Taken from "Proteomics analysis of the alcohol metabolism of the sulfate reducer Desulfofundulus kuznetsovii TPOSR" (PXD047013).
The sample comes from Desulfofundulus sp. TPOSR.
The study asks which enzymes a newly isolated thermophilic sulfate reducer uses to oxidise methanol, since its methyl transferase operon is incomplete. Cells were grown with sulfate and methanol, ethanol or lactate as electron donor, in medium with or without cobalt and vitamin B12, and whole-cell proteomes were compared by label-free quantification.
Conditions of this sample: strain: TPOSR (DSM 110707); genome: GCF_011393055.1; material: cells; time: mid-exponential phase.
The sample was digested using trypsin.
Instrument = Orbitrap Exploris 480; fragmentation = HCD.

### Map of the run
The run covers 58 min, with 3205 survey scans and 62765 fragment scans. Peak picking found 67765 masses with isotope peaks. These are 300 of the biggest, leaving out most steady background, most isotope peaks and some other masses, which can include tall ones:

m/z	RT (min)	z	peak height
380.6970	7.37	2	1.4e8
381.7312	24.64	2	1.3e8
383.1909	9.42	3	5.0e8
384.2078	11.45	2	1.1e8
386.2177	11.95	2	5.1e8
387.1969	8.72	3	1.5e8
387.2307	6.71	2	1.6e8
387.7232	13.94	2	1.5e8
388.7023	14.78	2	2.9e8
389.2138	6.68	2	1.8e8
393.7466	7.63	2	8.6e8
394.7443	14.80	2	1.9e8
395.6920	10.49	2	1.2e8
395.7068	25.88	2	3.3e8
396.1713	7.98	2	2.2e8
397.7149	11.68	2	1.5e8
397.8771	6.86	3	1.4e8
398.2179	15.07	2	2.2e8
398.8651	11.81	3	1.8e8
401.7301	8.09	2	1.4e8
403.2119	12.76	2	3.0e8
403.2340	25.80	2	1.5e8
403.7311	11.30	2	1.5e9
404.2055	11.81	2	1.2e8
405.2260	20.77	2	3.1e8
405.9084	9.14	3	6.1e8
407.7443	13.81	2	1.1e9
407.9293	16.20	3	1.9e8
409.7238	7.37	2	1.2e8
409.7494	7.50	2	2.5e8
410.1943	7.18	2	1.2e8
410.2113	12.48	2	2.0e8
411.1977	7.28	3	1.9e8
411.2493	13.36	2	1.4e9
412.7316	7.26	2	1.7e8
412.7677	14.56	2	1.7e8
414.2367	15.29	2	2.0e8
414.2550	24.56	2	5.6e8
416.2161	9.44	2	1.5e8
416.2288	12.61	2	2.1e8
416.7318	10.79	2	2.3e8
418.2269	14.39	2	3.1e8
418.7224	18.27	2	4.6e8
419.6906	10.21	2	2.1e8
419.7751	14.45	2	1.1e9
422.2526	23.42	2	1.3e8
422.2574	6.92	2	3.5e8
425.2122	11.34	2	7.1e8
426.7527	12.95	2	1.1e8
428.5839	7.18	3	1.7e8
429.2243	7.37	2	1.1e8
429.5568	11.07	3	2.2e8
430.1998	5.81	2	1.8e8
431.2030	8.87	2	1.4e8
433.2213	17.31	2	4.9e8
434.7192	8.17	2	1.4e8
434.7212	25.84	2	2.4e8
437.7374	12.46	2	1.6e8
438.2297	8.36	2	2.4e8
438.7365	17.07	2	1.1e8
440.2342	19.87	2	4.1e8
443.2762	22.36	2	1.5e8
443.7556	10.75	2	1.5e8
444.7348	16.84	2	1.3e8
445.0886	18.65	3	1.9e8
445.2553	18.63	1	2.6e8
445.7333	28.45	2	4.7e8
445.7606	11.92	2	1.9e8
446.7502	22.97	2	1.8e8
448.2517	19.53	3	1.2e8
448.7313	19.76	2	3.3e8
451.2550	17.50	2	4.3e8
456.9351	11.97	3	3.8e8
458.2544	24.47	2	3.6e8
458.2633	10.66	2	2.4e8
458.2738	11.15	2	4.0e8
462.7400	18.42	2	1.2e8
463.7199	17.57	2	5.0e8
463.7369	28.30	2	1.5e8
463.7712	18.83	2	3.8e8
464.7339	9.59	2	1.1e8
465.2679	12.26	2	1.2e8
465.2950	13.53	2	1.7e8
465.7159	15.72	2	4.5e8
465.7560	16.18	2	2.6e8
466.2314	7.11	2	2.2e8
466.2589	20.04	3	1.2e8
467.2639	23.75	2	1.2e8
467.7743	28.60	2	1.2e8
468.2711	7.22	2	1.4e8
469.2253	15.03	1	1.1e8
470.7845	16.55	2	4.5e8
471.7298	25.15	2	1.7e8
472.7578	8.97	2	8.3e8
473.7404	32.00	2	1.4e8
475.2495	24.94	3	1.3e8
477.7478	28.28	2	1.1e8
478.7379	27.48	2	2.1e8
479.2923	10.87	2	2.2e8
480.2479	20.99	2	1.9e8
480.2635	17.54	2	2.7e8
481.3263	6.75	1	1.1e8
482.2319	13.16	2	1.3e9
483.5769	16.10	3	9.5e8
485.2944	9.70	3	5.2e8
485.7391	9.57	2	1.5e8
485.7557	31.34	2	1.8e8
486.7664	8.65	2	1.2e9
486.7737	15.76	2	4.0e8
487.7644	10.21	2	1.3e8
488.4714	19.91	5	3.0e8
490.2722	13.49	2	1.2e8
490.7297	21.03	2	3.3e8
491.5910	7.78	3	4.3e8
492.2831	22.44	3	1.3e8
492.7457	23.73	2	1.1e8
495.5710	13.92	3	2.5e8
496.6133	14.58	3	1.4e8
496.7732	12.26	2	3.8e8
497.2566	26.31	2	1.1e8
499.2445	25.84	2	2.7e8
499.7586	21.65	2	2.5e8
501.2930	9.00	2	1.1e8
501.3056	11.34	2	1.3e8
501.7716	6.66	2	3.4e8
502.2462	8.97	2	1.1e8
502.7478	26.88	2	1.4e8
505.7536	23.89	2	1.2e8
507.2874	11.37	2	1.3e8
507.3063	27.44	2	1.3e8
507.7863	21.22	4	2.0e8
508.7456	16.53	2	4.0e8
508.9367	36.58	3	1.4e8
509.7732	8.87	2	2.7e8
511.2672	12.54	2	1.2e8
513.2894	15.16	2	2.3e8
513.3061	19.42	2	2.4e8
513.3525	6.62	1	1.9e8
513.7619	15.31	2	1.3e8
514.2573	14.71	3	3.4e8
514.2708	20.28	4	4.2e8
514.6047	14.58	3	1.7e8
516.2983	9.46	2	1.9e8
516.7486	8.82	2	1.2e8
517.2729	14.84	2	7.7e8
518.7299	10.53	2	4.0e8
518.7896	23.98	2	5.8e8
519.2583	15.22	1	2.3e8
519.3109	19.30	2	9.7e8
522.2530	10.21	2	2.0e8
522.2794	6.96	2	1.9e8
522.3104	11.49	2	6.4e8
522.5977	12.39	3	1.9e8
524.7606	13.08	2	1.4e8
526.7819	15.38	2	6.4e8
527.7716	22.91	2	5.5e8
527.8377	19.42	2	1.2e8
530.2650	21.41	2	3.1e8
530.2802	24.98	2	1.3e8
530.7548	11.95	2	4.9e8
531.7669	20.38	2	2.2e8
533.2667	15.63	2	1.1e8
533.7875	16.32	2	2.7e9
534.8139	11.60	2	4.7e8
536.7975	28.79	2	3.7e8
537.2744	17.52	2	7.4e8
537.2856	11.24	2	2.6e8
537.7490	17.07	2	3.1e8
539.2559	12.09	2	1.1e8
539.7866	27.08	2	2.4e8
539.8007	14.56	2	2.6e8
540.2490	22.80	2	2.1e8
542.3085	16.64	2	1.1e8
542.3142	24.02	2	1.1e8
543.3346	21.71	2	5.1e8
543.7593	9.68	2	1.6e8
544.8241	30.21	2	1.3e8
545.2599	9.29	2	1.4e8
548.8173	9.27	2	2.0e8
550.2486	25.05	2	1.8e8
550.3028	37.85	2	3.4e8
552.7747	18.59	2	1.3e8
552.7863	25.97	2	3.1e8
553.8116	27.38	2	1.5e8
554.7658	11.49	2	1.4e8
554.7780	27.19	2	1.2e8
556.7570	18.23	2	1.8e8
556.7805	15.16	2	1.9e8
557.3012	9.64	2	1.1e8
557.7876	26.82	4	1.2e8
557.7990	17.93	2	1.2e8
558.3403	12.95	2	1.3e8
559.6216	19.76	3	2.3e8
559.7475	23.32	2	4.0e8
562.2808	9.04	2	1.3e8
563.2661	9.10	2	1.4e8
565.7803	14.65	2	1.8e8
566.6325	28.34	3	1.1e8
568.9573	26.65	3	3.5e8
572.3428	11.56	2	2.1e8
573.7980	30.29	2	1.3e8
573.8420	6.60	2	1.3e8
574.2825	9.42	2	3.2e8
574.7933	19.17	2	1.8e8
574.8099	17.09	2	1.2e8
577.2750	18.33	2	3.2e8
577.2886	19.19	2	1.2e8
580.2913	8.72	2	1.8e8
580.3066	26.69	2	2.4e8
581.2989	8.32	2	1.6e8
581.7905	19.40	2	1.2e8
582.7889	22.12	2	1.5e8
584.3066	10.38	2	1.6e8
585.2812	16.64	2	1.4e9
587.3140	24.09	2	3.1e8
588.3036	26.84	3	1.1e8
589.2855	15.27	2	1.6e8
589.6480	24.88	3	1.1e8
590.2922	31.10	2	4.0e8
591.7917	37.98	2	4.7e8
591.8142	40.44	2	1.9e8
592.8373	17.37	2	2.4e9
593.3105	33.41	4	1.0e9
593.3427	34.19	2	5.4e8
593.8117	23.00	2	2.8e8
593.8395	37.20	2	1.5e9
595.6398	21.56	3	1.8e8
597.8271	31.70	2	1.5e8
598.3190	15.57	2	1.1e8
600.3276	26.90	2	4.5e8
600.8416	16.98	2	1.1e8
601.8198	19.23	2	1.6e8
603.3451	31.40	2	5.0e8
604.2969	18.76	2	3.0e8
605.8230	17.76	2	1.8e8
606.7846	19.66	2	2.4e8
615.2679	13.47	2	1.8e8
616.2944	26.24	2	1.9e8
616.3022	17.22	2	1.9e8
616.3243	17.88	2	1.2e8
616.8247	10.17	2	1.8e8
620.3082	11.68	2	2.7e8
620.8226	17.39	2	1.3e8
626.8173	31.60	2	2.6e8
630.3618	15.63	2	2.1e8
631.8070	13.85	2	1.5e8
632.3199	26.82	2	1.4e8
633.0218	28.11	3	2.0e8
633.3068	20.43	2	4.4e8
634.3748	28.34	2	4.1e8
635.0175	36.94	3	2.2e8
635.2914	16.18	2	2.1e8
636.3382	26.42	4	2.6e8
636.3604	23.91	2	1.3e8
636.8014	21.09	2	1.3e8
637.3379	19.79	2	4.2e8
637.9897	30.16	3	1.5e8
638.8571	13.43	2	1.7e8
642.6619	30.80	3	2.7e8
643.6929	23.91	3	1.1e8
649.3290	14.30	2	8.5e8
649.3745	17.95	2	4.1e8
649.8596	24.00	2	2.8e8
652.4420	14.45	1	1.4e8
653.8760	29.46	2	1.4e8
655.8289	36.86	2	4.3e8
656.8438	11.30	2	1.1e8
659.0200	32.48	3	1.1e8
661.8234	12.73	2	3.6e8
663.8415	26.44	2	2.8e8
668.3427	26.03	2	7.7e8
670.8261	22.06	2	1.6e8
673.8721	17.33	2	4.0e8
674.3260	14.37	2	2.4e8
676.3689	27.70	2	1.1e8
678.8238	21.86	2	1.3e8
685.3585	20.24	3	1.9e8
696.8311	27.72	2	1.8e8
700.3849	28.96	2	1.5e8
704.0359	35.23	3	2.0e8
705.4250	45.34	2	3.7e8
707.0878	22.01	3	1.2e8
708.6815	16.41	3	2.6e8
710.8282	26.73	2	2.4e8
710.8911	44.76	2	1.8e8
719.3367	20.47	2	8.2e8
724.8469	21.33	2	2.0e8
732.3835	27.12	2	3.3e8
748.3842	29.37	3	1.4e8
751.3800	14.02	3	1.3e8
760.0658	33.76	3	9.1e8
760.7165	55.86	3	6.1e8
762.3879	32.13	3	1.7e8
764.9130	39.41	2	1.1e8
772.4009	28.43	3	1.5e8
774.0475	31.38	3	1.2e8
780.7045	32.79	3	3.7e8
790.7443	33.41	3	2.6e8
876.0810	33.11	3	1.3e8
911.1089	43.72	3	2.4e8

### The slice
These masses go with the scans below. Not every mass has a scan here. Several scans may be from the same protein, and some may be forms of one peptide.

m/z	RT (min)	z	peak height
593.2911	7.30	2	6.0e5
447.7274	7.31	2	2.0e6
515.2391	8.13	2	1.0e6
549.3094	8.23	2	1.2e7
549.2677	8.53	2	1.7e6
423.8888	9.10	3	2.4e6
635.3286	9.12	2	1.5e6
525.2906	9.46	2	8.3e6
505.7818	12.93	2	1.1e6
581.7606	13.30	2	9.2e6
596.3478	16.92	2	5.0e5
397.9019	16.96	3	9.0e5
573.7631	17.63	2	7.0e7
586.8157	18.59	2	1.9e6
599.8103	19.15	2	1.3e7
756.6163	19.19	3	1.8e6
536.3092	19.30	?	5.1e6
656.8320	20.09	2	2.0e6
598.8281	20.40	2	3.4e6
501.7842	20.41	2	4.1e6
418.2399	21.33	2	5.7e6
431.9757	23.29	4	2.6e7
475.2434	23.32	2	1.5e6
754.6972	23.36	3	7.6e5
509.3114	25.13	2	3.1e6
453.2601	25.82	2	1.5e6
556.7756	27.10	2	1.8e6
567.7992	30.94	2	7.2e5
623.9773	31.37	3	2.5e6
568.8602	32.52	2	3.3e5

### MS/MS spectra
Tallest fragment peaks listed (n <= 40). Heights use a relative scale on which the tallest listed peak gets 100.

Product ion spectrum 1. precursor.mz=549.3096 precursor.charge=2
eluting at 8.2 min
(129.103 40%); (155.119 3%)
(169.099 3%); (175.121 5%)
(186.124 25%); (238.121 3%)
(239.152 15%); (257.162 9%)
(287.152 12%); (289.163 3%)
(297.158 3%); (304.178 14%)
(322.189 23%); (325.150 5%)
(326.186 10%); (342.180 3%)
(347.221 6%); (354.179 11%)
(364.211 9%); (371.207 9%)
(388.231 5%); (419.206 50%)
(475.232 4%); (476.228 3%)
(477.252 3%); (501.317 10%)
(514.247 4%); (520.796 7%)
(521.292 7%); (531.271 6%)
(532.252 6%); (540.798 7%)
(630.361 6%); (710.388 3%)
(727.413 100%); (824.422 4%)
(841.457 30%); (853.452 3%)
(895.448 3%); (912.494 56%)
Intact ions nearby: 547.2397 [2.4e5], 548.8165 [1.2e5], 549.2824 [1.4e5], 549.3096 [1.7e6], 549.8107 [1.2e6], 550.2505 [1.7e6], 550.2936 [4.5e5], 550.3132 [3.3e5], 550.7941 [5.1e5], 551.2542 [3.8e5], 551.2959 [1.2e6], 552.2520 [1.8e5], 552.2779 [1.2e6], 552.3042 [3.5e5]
Ions assigned: b2-NH3 at 169.099, y1 at 175.121, b2 at 186.124, b3-H2O at 239.152, b3 at 257.162, y2 at 289.163, b4-NH3 at 354.179, y6 2+ at 364.211, b4 at 371.207, y3 at 388.231, y4 at 501.317, y9 2+ at 520.796, precursor-NH3 2+ at 540.798, y5 at 630.361, b7 at 710.388, y6 at 727.413, y7 at 841.457, y8 at 912.494
Candidate sequences:
1. GKANPELVNR (near certain, 99%)

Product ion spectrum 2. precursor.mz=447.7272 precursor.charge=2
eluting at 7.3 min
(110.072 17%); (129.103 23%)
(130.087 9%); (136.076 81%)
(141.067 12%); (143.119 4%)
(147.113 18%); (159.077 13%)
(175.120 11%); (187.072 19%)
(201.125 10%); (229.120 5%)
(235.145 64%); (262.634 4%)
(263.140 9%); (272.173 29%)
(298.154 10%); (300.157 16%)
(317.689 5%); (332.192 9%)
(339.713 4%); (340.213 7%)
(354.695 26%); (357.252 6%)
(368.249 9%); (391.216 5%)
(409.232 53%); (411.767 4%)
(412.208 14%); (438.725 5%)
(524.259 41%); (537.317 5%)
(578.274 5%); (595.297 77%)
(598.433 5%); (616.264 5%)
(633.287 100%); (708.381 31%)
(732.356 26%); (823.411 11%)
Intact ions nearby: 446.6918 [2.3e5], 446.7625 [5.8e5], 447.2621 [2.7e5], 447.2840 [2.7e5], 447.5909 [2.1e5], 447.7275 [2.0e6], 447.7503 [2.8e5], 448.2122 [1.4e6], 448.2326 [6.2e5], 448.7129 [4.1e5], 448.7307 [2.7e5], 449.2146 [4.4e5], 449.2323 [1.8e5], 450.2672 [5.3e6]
Ions assigned: Imm-H at 110.072, a2 at 159.077, y1 at 175.120, b2 at 187.072, internal DL-CO at 201.125, internal DL at 229.120, y4 2+ at 262.634, y2 at 272.173, y5 2+ at 298.154, b3 at 300.157, y6 2+ at 354.695, y3 at 409.232, y7 2+ at 412.208, precursor-H2O 2+ at 438.725, y4 at 524.259, y5-NH3 at 578.274, y5 at 595.297, y6 at 708.381, y7 at 823.411
Candidate sequences:
1. ADLADHPR (near certain, 99%)

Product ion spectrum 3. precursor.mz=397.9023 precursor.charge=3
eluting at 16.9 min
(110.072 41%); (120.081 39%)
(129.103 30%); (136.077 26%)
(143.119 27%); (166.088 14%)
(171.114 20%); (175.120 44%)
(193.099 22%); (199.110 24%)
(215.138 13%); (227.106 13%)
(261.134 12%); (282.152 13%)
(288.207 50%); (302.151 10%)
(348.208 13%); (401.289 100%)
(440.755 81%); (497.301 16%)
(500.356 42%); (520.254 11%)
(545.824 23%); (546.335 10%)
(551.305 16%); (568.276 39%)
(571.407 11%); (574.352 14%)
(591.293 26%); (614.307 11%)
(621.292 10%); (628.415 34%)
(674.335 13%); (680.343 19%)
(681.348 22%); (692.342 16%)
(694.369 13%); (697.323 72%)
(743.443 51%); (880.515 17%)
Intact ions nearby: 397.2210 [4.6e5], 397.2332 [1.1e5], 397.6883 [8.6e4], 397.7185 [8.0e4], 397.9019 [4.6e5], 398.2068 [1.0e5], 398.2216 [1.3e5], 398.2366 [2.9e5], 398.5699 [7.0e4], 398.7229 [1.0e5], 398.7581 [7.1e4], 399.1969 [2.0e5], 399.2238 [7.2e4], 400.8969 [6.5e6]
Ions assigned: Imm-H at 110.072, a2 at 171.114, y1 at 175.120, b2 at 199.110, y2 at 288.207, b6-H2O 2+ at 302.151, y3 at 401.289, y8 2+ at 440.755, y9 2+ at 497.301, y4 at 500.356, internal PLHDG at 520.254, y10 2+ at 545.824, internal PLHDGA at 591.293, b6 at 621.292, y6 at 628.415, b7-H2O at 674.335, b7 at 692.342, y7 at 743.443, y8 at 880.515
Candidate sequences:
1. TPLHDGAVIIR (near certain, 99%)

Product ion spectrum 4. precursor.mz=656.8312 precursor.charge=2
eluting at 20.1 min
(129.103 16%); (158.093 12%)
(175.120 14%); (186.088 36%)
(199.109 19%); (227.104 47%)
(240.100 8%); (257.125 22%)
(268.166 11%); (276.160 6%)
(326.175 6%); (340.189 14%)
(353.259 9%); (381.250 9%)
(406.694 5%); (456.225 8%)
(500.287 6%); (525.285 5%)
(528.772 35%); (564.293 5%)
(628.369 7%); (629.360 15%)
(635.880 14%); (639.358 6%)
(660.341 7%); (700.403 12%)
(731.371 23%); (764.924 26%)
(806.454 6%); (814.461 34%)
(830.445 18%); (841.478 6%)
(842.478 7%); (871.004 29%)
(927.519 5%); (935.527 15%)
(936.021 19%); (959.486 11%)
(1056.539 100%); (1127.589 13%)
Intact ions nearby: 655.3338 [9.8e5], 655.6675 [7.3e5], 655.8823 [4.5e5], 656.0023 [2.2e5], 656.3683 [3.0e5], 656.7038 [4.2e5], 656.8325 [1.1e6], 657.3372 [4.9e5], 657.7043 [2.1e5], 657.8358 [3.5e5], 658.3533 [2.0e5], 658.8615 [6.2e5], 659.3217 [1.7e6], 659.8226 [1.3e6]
Ions assigned: a2 at 158.093, y1 at 175.120, b2 at 186.088, internal PE-CO at 199.109, internal PE at 227.104, b3-NH3 at 240.100, b3 at 257.125, internal PEV at 326.175, y9 2+ at 528.772, y10 2+ at 564.293, y5 at 660.341, y6 at 731.371, y7 at 830.445, y8 at 959.486, y9 at 1056.539, y10 at 1127.589
Candidate sequences:
1. NAAPEVAQELDR (near certain, 99%)

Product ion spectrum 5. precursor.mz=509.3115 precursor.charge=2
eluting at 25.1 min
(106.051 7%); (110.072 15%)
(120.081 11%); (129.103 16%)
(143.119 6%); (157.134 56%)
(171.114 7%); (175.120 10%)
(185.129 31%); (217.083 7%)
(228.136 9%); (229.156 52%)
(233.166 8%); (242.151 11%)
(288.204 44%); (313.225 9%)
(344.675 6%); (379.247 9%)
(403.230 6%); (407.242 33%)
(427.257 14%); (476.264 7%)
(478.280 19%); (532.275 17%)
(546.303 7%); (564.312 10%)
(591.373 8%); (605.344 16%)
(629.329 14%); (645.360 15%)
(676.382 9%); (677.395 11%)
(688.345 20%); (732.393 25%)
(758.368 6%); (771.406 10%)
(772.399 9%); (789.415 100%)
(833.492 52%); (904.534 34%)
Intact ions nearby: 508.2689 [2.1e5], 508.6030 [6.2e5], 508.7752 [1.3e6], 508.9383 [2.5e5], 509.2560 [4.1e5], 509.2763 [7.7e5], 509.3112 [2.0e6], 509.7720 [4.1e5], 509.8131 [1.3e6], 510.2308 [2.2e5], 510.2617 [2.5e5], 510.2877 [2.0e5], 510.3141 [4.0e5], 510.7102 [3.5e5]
Ions assigned: Imm-H at 110.072, a2 at 157.134, b2 at 185.129, internal AGV at 228.136, y2 at 229.156, b3 at 242.151, internal GVIH at 407.242, y4 at 427.257, y5-H2O at 546.303, y5 at 564.312, y6 at 677.395, y8 at 833.492, y9 at 904.534
Candidate sequences:
1. LAGVIHPTPL (near certain, 99%)

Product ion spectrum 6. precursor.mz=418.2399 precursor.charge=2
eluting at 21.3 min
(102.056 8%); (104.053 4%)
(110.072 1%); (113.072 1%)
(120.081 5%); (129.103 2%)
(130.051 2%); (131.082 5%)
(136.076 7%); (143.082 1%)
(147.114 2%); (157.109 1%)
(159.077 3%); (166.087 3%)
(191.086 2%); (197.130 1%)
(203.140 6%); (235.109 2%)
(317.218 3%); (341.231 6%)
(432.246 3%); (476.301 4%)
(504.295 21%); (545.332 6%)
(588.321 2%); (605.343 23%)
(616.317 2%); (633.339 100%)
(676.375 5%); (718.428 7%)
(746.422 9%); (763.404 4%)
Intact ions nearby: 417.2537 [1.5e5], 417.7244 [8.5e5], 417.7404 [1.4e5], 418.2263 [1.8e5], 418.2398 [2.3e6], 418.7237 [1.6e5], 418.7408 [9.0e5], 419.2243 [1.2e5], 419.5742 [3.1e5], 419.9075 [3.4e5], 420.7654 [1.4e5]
Ions assigned: Imm-E at 102.056, Imm-Y at 136.076, y2 at 203.140, internal AY at 235.109, b3 at 341.231, a4 at 476.301, b4 at 504.295, a5 at 605.343, b5-NH3 at 616.317, b5 at 633.339, a6 at 718.428, b6 at 746.422
Candidate sequences:
1. RLAYEIA (very likely, 90%)

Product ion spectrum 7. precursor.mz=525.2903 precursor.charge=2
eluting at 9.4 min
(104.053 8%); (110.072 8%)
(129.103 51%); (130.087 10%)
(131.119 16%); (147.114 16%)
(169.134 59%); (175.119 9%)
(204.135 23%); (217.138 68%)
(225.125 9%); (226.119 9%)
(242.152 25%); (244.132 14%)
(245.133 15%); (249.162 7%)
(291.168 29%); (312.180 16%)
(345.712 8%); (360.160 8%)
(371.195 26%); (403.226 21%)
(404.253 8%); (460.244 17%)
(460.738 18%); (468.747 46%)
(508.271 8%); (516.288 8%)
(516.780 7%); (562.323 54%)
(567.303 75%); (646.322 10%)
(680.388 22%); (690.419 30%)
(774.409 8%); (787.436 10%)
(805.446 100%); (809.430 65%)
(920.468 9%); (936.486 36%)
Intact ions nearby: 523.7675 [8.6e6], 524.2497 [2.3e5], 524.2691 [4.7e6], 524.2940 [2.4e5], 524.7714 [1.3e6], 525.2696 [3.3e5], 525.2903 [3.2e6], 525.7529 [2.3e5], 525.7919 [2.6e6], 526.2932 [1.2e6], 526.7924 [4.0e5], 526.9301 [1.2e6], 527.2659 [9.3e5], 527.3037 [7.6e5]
Ions assigned: Imm-M at 104.053, y1-H2O at 129.103, y1-NH3 at 130.087, y1 at 147.114, y2 at 204.135, a2 at 217.138, internal DK at 244.132, b2 at 245.133, y3 at 291.168, y7 2+ at 345.712, b3 at 360.160, y8 2+ at 403.226, y4 at 404.253, y9 2+ at 468.747, precursor-H2O 2+ at 516.288, precursor-NH3 2+ at 516.780, y6 at 562.323, b6 at 646.322, y7 at 690.419, y8-H2O at 787.436, y8 at 805.446, y9 at 936.486
Candidate sequences:
1. LMDKGTISGK (near certain, 99%)

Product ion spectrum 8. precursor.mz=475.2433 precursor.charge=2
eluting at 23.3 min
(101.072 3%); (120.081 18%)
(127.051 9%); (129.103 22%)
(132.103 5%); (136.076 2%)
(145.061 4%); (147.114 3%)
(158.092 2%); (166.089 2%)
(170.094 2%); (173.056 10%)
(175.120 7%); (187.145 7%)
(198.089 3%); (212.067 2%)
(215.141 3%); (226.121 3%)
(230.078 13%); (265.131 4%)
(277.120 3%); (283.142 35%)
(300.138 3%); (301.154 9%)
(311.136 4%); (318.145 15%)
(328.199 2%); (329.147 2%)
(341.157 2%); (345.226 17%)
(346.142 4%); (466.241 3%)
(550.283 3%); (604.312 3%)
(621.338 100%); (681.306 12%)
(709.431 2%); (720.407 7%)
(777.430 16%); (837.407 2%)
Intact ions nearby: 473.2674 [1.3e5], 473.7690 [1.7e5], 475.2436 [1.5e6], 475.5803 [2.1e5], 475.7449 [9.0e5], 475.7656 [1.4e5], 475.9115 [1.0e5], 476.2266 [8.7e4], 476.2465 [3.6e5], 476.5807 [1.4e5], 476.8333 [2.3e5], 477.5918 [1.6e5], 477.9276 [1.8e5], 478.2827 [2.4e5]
Ions assigned: Imm-F at 120.081, a2 at 145.061, y1-NH3 at 158.092, b2 at 173.056, y1 at 175.120, b3-H2O at 212.067, b3 at 230.078, internal FE at 277.120, a4 at 301.154, b4-H2O at 311.136, y3-NH3 at 328.199, b4 at 329.147, y3 at 345.226, precursor-H2O 2+ at 466.241, y5-NH3 at 604.312, y5 at 621.338, y6 at 720.407, y7 at 777.430
Candidate sequences:
1. GDGVFEGIR (near certain, 99%)

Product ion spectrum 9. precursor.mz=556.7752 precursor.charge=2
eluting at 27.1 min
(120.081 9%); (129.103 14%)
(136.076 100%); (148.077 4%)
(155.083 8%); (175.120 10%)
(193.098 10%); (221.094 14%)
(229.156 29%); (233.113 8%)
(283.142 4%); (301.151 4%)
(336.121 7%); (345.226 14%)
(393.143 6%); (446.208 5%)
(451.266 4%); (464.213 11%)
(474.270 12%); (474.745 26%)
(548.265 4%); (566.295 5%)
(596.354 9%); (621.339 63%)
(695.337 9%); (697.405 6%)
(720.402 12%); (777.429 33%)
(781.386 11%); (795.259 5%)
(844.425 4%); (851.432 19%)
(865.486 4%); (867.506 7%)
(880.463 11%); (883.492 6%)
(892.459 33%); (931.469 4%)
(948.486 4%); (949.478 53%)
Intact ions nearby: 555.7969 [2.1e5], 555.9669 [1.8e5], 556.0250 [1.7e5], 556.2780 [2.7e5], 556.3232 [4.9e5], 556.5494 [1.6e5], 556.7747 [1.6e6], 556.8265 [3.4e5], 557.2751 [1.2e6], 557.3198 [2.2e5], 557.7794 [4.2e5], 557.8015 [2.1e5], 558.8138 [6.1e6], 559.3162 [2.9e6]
Relative to scan 8, the neutral mass is about 163.06 Da heavier. Shared peaks include that scan's y1, y3, y5, y6 and y7. Moved by the same mass: scan 8's b2 to 336.121 (b3 here), b3 to 393.143 (b4 here).
Ions assigned: Imm-F at 120.081, Imm-Y at 136.076, y1 at 175.120, a2 at 193.098, b2 at 221.094, b3 at 336.121, y3 at 345.226, b4 at 393.143, y4 at 474.270, precursor-NH3 2+ at 548.265, y5 at 621.339, y6 at 720.402, y7 at 777.429, y8 at 892.459, y9-H2O at 931.469, y9 at 949.478
Candidate sequences:
1. YGDGVFEGIR (near certain, 99%)

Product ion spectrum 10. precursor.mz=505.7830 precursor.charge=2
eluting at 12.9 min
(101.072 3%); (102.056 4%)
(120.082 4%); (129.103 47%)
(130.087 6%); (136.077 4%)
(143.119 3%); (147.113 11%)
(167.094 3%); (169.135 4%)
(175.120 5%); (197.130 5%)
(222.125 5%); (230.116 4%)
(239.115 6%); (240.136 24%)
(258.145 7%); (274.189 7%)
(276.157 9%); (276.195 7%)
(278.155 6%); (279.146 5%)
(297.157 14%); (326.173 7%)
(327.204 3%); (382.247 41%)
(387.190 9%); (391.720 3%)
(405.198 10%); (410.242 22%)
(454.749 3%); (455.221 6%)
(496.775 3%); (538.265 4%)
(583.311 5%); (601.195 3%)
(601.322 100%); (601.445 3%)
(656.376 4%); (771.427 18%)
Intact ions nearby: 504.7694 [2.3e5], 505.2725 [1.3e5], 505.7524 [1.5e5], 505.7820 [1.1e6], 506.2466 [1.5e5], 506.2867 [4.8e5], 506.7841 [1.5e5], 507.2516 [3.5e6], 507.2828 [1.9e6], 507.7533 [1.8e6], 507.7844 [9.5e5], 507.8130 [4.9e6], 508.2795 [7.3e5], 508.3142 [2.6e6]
Ions assigned: Imm-Q at 101.072, Imm-E at 102.056, y1-H2O at 129.103, y1-NH3 at 130.087, y1 at 147.113, internal PV-CO at 169.135, internal PV at 197.130, b2-H2O at 222.125, b2 at 240.136, y2-H2O at 258.145, y2 at 276.157, b3-H2O at 279.146, b3 at 297.157, internal PVE at 326.173, a4 at 382.247, y3-H2O at 387.190, y3 at 405.198, b4 at 410.242, precursor-H2O 2+ at 496.775, y5-H2O at 583.311, y5 at 601.322, y7 at 771.427
Candidate sequences:
1. (pyro)-QKGIPVEEK (near certain, 99%)

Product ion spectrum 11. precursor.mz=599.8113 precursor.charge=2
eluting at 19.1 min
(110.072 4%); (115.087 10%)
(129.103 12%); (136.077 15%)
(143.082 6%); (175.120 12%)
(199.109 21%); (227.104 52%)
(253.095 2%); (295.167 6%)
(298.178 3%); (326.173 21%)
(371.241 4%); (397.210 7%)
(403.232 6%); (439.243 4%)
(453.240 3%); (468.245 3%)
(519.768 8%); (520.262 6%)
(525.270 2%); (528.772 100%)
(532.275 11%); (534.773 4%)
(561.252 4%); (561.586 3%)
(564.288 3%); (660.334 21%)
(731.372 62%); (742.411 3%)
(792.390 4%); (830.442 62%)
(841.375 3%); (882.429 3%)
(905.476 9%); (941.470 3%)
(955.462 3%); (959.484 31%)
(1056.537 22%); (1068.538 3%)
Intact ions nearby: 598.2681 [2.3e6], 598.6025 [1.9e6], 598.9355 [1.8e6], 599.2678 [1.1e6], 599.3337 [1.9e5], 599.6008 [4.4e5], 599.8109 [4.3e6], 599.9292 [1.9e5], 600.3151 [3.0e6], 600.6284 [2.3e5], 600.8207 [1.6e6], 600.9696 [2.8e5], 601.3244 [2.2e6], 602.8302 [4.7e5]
Against scan 4, this peptide measures about 114.04 Da lighter. The peaks in common include that scan's y1, y5, y6, y7, y8, y9, y9 2+ and y10 2+. Shifted by that mass: that scan's b3 to 143.082 (b2 here).
Ions assigned: a2 at 115.087, b2 at 143.082, y1 at 175.120, internal PE-CO at 199.109, internal PE at 227.104, internal PEV at 326.173, internal APEV at 397.210, y3 at 403.232, b5 at 468.245, y9-H2O 2+ at 519.768, y9-NH3 2+ at 520.262, internal PEVAQ at 525.270, y9 2+ at 528.772, y4 at 532.275, y10 2+ at 564.288, y5 at 660.334, y6 at 731.372, y7 at 830.442, y8-H2O at 941.470, y8 at 959.484, y9 at 1056.537
Candidate sequences:
1. AAPEVAQELDR (near certain, 99%)

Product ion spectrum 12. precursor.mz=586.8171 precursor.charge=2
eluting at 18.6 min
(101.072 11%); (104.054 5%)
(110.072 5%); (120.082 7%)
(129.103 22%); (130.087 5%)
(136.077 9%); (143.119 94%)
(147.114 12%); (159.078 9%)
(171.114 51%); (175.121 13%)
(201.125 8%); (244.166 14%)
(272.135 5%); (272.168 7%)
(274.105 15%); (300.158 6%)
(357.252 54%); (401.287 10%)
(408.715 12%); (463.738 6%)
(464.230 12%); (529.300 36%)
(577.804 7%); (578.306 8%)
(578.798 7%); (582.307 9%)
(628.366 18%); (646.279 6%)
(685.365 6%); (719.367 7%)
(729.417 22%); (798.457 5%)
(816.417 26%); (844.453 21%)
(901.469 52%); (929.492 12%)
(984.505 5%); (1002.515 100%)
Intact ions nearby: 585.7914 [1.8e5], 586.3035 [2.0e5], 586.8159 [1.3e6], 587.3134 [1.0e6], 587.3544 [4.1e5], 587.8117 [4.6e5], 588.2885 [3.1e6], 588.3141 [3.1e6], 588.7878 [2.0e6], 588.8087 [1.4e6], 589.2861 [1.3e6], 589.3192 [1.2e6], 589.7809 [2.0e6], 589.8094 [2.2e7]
Ions assigned: y1-H2O at 129.103, y1-NH3 at 130.087, a2 at 143.119, y1 at 147.114, internal TG at 159.078, b2 at 171.114, internal VT at 201.125, a3 at 244.166, internal TGD at 274.105, y3 at 357.252, y5 at 529.300, precursor-H2O 2+ at 577.804, precursor-NH3 2+ at 578.306, y6 at 628.366, y7 at 729.417, y8 at 844.453, y9 at 901.469, y10-H2O at 984.505, y10 at 1002.515
Candidate sequences:
1. AVTGDTVGDPLK (near certain, 99%)

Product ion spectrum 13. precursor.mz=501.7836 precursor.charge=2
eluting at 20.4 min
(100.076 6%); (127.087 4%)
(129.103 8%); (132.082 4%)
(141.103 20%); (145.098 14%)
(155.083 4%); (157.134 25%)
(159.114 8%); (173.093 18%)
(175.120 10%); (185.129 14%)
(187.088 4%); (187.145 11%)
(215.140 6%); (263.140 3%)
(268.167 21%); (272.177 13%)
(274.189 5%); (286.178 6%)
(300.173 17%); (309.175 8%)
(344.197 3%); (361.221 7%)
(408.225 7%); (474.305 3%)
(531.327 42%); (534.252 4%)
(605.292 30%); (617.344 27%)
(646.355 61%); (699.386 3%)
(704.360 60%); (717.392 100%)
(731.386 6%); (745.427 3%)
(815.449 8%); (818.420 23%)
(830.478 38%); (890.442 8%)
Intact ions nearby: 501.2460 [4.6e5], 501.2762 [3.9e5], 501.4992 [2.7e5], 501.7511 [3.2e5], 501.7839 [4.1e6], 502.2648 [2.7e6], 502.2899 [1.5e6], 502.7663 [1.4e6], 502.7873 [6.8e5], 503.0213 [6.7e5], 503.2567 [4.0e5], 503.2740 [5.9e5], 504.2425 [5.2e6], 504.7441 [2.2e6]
Ions assigned: a2 at 145.098, b2-H2O at 155.083, internal IA-CO at 157.134, b2 at 173.093, y1 at 175.120, internal IA at 185.129, internal TI-CO at 187.145, internal TI at 215.140, b3-H2O at 268.167, y2 at 274.189, b3 at 286.178, y3-NH3 at 344.197, y3 at 361.221, y4 at 474.305, y5 at 531.327, y6 at 646.355, y7-H2O at 699.386, y7 at 717.392, y8 at 830.478
Candidate sequences:
1. ATIADGISVR (near certain, 99%)

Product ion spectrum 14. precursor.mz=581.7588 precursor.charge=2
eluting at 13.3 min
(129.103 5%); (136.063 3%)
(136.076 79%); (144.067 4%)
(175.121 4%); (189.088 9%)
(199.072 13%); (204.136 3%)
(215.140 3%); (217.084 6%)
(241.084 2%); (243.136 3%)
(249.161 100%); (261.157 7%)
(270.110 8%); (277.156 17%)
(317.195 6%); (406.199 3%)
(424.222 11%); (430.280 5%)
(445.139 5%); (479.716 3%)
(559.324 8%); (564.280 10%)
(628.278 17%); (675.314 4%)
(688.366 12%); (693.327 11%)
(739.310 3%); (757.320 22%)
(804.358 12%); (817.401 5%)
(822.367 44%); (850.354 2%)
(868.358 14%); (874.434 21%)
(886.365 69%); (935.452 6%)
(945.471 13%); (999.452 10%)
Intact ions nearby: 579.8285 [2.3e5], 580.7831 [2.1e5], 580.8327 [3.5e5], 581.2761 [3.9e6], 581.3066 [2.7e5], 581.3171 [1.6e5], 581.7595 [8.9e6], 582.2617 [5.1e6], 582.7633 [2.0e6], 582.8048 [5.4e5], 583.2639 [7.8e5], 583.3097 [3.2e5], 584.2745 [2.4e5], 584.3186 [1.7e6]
Ions assigned: y1-H2O at 129.103, Imm-Y at 136.076, y2 at 204.136, internal IE-CO at 215.140, internal IE at 243.136, a2 at 249.161, y3 at 261.157, b2 at 277.156, b3 at 406.199, y4 at 424.222, y6-CH4SO at 564.280, y6 at 628.278, y7-CH4SO at 693.327, y7 at 757.320, y8-CH4SO at 822.367, y8-H2O at 868.358, y8 at 886.365, y9-CH4SO at 935.452, y9 at 999.452
Candidate sequences:
1. YIEEGM(ox)YGGK (near certain, 99%)

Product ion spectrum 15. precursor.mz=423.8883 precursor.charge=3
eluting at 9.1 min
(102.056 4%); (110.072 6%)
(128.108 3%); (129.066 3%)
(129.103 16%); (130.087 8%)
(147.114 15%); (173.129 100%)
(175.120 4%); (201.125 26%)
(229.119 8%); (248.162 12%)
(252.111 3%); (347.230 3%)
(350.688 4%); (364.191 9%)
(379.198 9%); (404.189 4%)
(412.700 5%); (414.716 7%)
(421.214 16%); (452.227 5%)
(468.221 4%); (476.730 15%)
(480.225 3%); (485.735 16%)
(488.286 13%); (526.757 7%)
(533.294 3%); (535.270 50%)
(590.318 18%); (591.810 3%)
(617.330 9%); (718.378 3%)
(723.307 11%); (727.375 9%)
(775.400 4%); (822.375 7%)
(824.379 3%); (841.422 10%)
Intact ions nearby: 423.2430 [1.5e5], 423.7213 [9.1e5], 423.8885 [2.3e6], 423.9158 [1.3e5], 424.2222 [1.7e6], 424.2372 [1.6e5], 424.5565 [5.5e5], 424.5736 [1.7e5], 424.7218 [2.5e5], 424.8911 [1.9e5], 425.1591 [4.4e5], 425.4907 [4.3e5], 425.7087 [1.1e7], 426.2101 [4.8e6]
Ions assigned: Imm-E at 102.056, Imm-H at 110.072, y1-H2O at 129.103, y1-NH3 at 130.087, y1 at 147.114, a2 at 173.129, b2 at 201.125, internal VE at 229.119, y2 at 248.162, internal NH at 252.111, y3 at 347.230, y7 2+ at 364.191, y8-NH3 2+ at 412.700, y8 2+ at 421.214, y9-H2O 2+ at 476.730, internal VENH at 480.225, y9 2+ at 485.735, y10-NH3 2+ at 526.757, y5 at 533.294, y10 2+ at 535.270, y6 at 590.318, y11 2+ at 591.810, y7 at 727.375, y8 at 841.422
Candidate sequences:
1. SLVENHGGEVTK (near certain, 99%)

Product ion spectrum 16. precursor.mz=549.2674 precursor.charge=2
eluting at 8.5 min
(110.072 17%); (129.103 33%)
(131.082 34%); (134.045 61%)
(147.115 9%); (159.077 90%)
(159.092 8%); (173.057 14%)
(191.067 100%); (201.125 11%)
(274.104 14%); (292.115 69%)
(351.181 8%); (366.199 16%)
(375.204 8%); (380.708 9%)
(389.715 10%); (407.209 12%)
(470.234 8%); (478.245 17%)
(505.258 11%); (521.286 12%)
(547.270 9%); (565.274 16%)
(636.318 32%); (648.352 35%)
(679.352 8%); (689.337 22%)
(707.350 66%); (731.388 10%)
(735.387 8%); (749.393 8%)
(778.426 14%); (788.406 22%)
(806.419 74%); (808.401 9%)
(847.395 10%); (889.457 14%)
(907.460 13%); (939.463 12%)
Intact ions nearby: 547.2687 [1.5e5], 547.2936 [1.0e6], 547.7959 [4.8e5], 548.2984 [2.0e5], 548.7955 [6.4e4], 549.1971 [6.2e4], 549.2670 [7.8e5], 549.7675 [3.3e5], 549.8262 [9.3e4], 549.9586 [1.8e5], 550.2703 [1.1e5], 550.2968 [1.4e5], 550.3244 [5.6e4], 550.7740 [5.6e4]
Ions assigned: Imm-H at 110.072, a2 at 131.082, y1 at 134.045, b2 at 159.077, y2-H2O at 173.057, y2 at 191.067, internal VT at 201.125, y3-H2O at 274.104, y3 at 292.115, internal HAAA at 351.181, y10 2+ at 470.234, internal PTHAA at 478.245, b6-H2O at 547.270, b6 at 565.274, b7 at 636.318, a8 at 679.352, b8-H2O at 689.337, b8 at 707.350, a9 at 778.426, b9-H2O at 788.406, b9 at 806.419, b10-H2O at 889.457, b10 at 907.460, y10 at 939.463
Candidate sequences:
1. GTPTHAAAVTGD (near certain, 99%)

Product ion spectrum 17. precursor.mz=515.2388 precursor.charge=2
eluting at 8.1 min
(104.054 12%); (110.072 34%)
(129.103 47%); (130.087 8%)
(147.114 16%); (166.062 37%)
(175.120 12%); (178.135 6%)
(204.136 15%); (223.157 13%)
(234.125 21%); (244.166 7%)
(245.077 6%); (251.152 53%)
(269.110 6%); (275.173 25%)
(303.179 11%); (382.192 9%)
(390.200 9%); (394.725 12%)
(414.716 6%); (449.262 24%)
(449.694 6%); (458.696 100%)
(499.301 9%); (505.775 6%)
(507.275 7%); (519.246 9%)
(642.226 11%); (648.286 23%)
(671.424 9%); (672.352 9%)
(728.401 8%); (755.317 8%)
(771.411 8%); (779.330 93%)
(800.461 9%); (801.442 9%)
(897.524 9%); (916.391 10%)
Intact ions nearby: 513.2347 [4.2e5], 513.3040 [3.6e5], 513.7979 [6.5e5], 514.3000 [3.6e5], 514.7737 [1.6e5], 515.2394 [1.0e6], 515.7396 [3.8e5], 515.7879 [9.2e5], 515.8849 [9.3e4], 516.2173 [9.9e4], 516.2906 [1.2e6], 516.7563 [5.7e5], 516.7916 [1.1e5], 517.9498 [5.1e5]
Ions assigned: Imm-M at 104.054, Imm-H at 110.072, y1-H2O at 129.103, y1-NH3 at 130.087, y1 at 147.114, y2 at 204.136, a2 at 223.157, internal ED at 245.077, b2 at 251.152, internal HM at 269.110, y3 at 275.173, b3 at 382.192, y4 at 390.200, y8-H2O 2+ at 449.694, y8 2+ at 458.696, y5 at 519.246, y6 at 648.286, y7 at 779.330, y8 at 916.391
Candidate sequences:
1. IHMEEDAGK (near certain, 99%)

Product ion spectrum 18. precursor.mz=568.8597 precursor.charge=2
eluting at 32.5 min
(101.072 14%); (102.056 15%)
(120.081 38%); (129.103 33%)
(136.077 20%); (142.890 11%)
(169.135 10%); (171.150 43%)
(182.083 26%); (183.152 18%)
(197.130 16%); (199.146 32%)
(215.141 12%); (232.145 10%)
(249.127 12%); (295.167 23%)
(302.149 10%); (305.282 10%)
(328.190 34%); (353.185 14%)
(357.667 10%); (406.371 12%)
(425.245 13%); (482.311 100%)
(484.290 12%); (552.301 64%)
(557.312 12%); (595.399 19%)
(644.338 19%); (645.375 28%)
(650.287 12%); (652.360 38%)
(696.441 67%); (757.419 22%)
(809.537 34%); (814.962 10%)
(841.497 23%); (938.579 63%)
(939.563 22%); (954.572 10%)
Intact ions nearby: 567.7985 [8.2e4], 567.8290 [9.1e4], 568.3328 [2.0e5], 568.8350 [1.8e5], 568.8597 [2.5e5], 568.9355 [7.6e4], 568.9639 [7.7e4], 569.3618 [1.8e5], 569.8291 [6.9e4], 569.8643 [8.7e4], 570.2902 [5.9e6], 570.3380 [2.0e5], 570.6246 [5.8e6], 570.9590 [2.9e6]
Ions assigned: Imm-E at 102.056, a2 at 171.150, b2 at 199.146, b3 at 328.190, y4 at 482.311, y5 at 595.399, y6 at 696.441, y7 at 809.537, y8 at 938.579
Candidate sequences:
1. VVEITIPPLR (near certain, 99%)

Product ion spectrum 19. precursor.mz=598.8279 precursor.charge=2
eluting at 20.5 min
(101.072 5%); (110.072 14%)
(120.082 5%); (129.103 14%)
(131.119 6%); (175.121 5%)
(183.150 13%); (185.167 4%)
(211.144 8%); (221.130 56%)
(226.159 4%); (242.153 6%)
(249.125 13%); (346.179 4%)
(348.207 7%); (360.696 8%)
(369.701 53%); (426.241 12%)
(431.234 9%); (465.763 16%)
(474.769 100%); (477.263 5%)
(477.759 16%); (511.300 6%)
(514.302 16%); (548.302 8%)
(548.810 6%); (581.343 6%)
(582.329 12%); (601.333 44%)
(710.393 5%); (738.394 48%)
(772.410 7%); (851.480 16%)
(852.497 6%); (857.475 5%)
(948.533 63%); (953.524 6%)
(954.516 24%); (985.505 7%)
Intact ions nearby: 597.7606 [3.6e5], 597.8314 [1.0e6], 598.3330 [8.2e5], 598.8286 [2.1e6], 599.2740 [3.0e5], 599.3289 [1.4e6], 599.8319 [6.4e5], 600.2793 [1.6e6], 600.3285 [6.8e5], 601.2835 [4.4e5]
Ions assigned: Imm-H at 110.072, Imm-F at 120.082, internal PL-CO at 183.150, internal PL at 211.144, a2 at 221.130, b2 at 249.125, b3 at 346.179, internal PLH at 348.207, y6-H2O 2+ at 360.696, y6 2+ at 369.701, y7 2+ at 426.241, y8-H2O 2+ at 465.763, y8 2+ at 474.769, y4 at 514.302, y9 2+ at 548.302, y5 at 601.333, y6 at 738.394, y7 at 851.480, y8 at 948.533
Candidate sequences:
1. TFPLHSPRIE (near certain, 99%)

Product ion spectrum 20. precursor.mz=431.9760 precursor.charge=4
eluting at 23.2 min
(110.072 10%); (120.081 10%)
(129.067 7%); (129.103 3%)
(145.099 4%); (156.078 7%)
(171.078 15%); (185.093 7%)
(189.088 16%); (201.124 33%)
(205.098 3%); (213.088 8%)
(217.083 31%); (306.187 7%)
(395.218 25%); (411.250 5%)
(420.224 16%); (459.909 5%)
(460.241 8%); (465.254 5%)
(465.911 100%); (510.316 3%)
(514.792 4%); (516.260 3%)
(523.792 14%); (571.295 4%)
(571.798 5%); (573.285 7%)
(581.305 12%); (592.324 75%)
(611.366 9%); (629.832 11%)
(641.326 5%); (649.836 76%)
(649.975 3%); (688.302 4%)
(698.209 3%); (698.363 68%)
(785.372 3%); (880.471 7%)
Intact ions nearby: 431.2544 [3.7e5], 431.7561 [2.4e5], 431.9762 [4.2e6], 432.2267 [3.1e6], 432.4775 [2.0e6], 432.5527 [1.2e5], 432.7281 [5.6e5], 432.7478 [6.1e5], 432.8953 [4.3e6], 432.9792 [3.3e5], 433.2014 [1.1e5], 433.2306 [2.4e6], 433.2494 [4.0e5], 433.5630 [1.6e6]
Ions assigned: Imm-H at 110.072, Imm-F at 120.081, y1 at 156.078, internal PD-CO at 185.093, a2 at 189.088, internal TV at 201.124, internal PD at 213.088, b2 at 217.083, y5 2+ at 306.187, y10 3+ at 395.218, y3 at 411.250, y12 3+ at 465.911, y4 at 510.316, internal PDFR at 516.260, y10 2+ at 592.324, y5 at 611.366, y11-NH3 2+ at 641.326, y11 2+ at 649.836, y12 2+ at 698.363, y8 at 880.471
Candidate sequences:
1. TDIPDFRPGDTVRVH (near certain, 99%)

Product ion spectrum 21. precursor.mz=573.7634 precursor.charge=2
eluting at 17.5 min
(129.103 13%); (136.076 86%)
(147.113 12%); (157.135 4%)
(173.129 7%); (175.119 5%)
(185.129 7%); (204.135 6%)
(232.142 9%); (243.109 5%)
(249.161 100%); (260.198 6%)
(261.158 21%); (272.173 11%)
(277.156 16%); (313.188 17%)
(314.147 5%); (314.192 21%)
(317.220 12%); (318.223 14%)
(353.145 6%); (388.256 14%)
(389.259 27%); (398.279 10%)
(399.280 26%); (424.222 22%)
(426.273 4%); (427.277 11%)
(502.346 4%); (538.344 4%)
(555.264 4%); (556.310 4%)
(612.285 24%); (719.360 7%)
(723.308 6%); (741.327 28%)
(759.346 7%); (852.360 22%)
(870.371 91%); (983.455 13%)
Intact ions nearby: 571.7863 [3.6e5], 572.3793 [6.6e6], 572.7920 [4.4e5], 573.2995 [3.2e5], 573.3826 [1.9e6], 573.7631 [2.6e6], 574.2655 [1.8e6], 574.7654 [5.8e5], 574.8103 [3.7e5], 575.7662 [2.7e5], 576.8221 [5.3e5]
Against scan 14, the neutral mass is about 15.99 Da lighter. Recurring here: that scan's b2, y2, y3 and y4. Moved by the same mass: scan 14's y6 to 612.285, y7 to 741.327, y8 to 870.371, y9 to 983.455.
Ions assigned: y1-H2O at 129.103, Imm-Y at 136.076, y1 at 147.113, y2 at 204.135, a2 at 249.161, y3 at 261.158, b2 at 277.156, y4 at 424.222, y5 at 555.264, y6 at 612.285, b6 at 723.308, y7 at 741.327, y8-H2O at 852.360, y8 at 870.371, y9 at 983.455
Candidate sequences:
1. YIEEGMYGGK (near certain, 99%)

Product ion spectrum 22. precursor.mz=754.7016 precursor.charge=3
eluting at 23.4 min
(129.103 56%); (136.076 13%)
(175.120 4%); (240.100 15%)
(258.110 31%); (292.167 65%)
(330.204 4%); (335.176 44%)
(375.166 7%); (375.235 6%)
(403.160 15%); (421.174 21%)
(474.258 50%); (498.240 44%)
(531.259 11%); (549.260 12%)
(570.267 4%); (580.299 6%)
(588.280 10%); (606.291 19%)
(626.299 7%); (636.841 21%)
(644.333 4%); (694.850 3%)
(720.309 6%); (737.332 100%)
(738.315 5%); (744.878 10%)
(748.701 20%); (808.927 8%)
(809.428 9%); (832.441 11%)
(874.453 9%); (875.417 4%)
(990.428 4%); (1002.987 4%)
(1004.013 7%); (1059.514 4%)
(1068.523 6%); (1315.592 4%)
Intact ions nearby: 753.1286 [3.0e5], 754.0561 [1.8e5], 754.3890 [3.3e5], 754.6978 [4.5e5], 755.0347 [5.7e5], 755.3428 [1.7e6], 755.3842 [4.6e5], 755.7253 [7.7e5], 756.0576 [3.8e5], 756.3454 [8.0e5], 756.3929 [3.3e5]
Ions assigned: y1 at 175.120, b2-H2O at 240.100, b2 at 258.110, y3 at 375.235, y8 2+ at 474.258, y10 2+ at 580.299, y11 2+ at 636.841, y6 at 644.333, y13 2+ at 744.878, precursor-H2O 3+ at 748.701, y14 2+ at 808.927, y14 2+ M+1 at 809.428, y15 2+ at 874.453, b8 at 990.428, b11 at 1315.592
Candidate sequences:
1. EQEQMKTDIPDFRPGDTVR (near certain, 99%)

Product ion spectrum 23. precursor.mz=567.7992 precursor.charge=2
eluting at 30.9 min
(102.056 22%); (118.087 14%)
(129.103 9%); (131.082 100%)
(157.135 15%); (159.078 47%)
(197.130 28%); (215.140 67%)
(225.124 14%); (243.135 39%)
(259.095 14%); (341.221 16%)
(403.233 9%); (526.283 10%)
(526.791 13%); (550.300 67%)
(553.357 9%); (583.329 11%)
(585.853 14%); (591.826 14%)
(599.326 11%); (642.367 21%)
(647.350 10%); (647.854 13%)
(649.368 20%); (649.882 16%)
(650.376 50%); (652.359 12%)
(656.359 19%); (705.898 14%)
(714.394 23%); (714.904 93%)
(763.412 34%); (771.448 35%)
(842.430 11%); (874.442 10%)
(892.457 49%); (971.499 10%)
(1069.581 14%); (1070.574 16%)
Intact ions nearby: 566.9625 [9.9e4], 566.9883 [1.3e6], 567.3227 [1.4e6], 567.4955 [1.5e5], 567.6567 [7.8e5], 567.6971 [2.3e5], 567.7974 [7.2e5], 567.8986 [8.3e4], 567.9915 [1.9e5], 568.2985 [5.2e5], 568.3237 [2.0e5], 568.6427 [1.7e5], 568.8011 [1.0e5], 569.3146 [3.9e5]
Ions assigned: a1 at 102.056, y1 at 118.087, a2 at 215.140, b2-H2O at 225.124, b2 at 243.135, y3 at 403.233, y4 at 550.300, y5 at 649.368, y6 at 763.412, y7-H2O at 874.442, y7 at 892.457
Candidate sequences:
1. ELENVFERV (near certain, 99%)

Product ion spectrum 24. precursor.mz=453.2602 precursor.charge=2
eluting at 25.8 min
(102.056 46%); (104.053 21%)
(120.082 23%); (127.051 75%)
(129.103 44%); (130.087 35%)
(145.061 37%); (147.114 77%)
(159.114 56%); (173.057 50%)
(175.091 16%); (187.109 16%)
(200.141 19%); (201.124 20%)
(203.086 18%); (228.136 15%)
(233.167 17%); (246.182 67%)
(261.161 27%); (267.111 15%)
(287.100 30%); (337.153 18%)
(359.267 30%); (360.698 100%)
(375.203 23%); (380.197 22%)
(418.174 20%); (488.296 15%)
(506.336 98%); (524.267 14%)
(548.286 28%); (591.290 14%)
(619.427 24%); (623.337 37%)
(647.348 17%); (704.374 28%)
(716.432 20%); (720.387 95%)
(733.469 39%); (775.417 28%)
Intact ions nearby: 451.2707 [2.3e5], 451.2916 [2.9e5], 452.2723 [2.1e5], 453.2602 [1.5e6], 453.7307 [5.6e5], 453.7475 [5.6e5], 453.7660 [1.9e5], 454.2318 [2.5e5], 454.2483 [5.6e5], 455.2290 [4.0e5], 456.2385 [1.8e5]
Ions assigned: Imm-F at 120.082, y1-H2O at 129.103, y1-NH3 at 130.087, a2 at 145.061, y1 at 147.114, b2 at 173.057, y2 at 246.182, b3 at 287.100, y3 at 359.267, internal NIF at 375.203, y4 at 506.336, y5 at 619.427, y6-NH3 at 716.432, y6 at 733.469
Candidate sequences:
1. GDNIFIVK (near certain, 99%)

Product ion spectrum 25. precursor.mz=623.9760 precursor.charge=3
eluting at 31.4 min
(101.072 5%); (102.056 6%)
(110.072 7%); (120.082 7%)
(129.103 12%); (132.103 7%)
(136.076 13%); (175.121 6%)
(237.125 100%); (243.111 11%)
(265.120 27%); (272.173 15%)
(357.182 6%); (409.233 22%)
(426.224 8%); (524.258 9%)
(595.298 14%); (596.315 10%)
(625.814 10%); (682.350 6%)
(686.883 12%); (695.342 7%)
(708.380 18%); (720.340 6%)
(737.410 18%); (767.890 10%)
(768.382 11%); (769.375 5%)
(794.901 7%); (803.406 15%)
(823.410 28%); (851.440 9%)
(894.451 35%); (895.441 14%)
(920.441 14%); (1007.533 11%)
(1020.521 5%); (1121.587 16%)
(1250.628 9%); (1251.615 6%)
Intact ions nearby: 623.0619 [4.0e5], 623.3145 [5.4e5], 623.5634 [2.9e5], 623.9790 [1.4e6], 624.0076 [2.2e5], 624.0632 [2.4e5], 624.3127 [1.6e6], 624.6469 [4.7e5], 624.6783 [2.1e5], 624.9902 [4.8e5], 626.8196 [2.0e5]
Compared with scan 2, the neutral mass is about 975.47 Da heavier. Recurring here: that scan's y1, y2, y3, y4, y5, y6 and y7.
Ions assigned: Imm-E at 102.056, Imm-H at 110.072, Imm-Y at 136.076, y1 at 175.121, a2 at 237.125, internal AGN at 243.111, b2 at 265.120, y2 at 272.173, y3 at 409.233, y4 at 524.258, y5 at 595.298, y11 2+ at 625.814, y12 2+ at 682.350, y6 at 708.380, y14 2+ at 767.890, y15-NH3 2+ at 794.901, y15 2+ at 803.406, y7 at 823.410, y8 at 894.451, y9 at 1007.533, y10 at 1121.587, y11 at 1250.628
Candidate sequences:
1. TYAGNLENLADLADHPR (near certain, 99%)

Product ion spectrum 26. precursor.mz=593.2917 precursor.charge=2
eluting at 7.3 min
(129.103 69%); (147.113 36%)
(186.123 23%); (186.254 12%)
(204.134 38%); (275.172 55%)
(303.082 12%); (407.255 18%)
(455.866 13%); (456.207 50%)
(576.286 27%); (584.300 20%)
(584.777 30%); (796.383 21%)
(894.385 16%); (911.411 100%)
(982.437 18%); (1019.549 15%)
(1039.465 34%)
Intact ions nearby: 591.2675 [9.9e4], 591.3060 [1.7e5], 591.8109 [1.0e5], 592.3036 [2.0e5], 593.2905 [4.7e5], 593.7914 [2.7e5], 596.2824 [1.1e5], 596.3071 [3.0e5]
Against scan 17, the neutral mass is about 156.11 Da heavier. Shared peaks include scan 17's y1, y2 and y3. Shifted by that mass: that scan's b2 to 407.255 (b3 here).
Ions assigned: y1-H2O at 129.103, y1 at 147.113, y2-H2O at 186.123, y2 at 204.134, y3 at 275.172, b3 at 407.255, b7 2+ at 456.207, precursor-NH3 2+ at 584.777, b6 at 796.383, b7-NH3 at 894.385, b7 at 911.411, b8 at 982.437, b9 at 1039.465
Candidate sequences:
1. RIHMEEDAGK (near certain, 99%)

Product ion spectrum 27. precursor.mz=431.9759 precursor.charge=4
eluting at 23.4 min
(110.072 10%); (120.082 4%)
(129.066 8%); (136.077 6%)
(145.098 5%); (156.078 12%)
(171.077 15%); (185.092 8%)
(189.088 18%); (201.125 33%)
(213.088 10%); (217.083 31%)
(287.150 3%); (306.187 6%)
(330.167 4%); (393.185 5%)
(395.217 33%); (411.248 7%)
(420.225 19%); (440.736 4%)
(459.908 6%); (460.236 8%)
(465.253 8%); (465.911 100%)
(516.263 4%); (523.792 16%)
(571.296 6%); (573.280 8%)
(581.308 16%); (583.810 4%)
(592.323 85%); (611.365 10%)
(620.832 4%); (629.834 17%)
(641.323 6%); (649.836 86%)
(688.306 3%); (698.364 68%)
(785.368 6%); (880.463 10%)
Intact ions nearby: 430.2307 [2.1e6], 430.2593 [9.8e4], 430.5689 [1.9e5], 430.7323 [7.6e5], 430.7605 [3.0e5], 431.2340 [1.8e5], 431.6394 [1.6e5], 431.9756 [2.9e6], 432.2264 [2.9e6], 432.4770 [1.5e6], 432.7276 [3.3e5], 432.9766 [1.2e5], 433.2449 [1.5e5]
Same precursor as scan 20 and at about the same time. Shared peaks include that scan's y5, y5 2+, y8, y10 2+, y10 3+, y11 2+, y12 2+ and y12 3+.
Ions assigned: Imm-H at 110.072, Imm-F at 120.082, y1 at 156.078, internal PD-CO at 185.092, a2 at 189.088, internal TV at 201.125, internal PD at 213.088, b2 at 217.083, y5 2+ at 306.187, b3 at 330.167, y10 3+ at 395.217, y3 at 411.248, y8 2+ at 440.736, y12 3+ at 465.911, internal PDFR at 516.263, y10-NH3 2+ at 583.810, y10 2+ at 592.323, y5 at 611.365, y11-NH3 2+ at 641.323, y11 2+ at 649.836, y12 2+ at 698.364, y8 at 880.463
Candidate sequences:
1. TDIPDFRPGDTVRVH (near certain, 99%)

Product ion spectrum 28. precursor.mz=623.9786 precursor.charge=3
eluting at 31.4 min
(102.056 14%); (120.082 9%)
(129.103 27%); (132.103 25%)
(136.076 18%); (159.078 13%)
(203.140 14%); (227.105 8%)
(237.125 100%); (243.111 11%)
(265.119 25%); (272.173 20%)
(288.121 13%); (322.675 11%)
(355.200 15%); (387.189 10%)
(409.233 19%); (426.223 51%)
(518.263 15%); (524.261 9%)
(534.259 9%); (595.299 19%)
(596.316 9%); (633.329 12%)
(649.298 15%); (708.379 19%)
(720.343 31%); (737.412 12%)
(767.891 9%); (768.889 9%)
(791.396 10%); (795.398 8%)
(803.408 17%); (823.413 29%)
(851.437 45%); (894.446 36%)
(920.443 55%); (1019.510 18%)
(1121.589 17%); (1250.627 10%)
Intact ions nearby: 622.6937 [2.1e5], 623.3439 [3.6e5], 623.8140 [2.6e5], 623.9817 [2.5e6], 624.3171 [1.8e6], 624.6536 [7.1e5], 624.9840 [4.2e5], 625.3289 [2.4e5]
Same precursor as scan 25 and at about the same time. Shared peaks include scan 25's y5, y6, y7, y8, y10, y11, y14 2+ and y15 2+.
Ions assigned: Imm-E at 102.056, Imm-Y at 136.076, a2 at 237.125, internal AGN at 243.111, b2 at 265.119, y2 at 272.173, y3 at 409.233, y4 at 524.261, y5 at 595.299, y6 at 708.379, y14 2+ at 767.891, y15 2+ at 803.408, y7 at 823.413, y8 at 894.446, y10 at 1121.589, y11 at 1250.627
Candidate sequences:
1. TYAGNLENLADLADHPR (near certain, 99%)

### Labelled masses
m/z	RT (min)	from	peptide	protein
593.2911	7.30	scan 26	RIHMEEDAGK	gatB
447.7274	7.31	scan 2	ADLADHPR	dTDP-glucose 4,6-dehydratase (A0A1M6EVK8)
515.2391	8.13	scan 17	IHMEEDAGK	gatB
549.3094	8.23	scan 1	GKANPELVNR	gatB
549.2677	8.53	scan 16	GTPTHAAAVTGD	hppA
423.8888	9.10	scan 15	SLVENHGGEVTK	rpsF
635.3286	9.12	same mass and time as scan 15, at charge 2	SLVENHGGEVTK	rpsF
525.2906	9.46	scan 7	LMDKGTISGK	gatB
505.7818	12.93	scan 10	(pyro)-QKGIPVEEK	ilvE
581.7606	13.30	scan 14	YIEEGM(ox)YGGK	hppA
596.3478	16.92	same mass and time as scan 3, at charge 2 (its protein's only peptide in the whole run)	TPLHDGAVIIR	dacA (rests on one peptide)
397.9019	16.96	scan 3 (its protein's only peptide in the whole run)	TPLHDGAVIIR	dacA (rests on one peptide)
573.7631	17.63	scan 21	YIEEGMYGGK	hppA
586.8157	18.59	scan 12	AVTGDTVGDPLK	hppA
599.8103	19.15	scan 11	AAPEVAQELDR	rpsF
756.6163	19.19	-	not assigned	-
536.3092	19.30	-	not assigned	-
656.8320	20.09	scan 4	NAAPEVAQELDR	rpsF
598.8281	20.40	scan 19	TFPLHSPRIE	rplS
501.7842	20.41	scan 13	ATIADGISVR	L-threonine dehydratase catabolic TdcB (A0A1M6CUN2)
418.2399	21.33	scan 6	RLAYEIA	rpsF
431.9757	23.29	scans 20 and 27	TDIPDFRPGDTVRVH	rplS
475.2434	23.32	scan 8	GDGVFEGIR	ilvE
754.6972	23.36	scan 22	EQEQMKTDIPDFRPGDTVR	rplS
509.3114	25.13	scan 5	LAGVIHPTPL	L-threonine dehydratase catabolic TdcB (A0A1M6CUN2)
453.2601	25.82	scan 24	GDNIFIVK	ilvE
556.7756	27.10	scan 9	YGDGVFEGIR	ilvE
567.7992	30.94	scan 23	ELENVFERV	PAS domain S-box-containing protein (A0A1M6BKA0)
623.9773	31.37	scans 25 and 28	TYAGNLENLADLADHPR	dTDP-glucose 4,6-dehydratase (A0A1M6EVK8)
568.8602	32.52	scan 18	VVEITIPPLR	PAS domain S-box-containing protein (A0A1M6BKA0)

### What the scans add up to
- Scans 1, 7, 17 and 26: 4 peptides of Aspartyl/glutamyl-tRNA(Asn/Gln) amidotransferase subunit B (gatB, A0A1M6ITQ7, Desulfofundulus thermosubterraneus). These scans cover residues 121-130, 381-390 and 463-472 of its 481 residues.
- Scans 2, 25 and 28: 2 peptides of dTDP-glucose 4,6-dehydratase (SAMN02745219_01296, A0A1M6EVK8, Desulfofundulus thermosubterraneus). These scans cover residues 36-52 of its 351 residues.
- Scans 4, 6, 11 and 15: 4 peptides of Small ribosomal subunit protein bS6 (rpsF, A0A1M6D3X8, Desulfofundulus thermosubterraneus). These scans cover residues 28-39, 47-53 and 66-77 of its 95 residues.
- Scans 5 and 13: 2 peptides of L-threonine dehydratase catabolic TdcB (SAMN02745219_00760, A0A1M6CUN2, Desulfofundulus thermosubterraneus). These scans cover residues 17-26 and 228-237 of its 404 residues.
- Scans 8, 9, 10 and 24: 4 peptides of Branched-chain-amino-acid aminotransferase (ilvE, A0A1M6E5K7, Desulfofundulus thermosubterraneus). These scans cover residues 28-37, 187-194 and 222-230 of its 302 residues.
- Scans 12, 14, 16 and 21: 3 peptides of K(+)-insensitive pyrophosphate-energized proton pump (hppA, A0A1M6C5N9, Desulfofundulus thermosubterraneus). These scans cover residues 613-641 of its 671 residues.
- Scans 18 and 23: 2 peptides of PAS domain S-box-containing protein (SAMN02745219_00425, A0A1M6BKA0, Desulfofundulus thermosubterraneus). These scans cover residues 420-429 and 476-484 of its 568 residues.
- Scans 19, 20, 22 and 27: 3 peptides of Large ribosomal subunit protein bL19 (rplS, A0A1M6KV44, Desulfofundulus thermosubterraneus). These scans cover residues 8-28 and 72-81 of its 113 residues.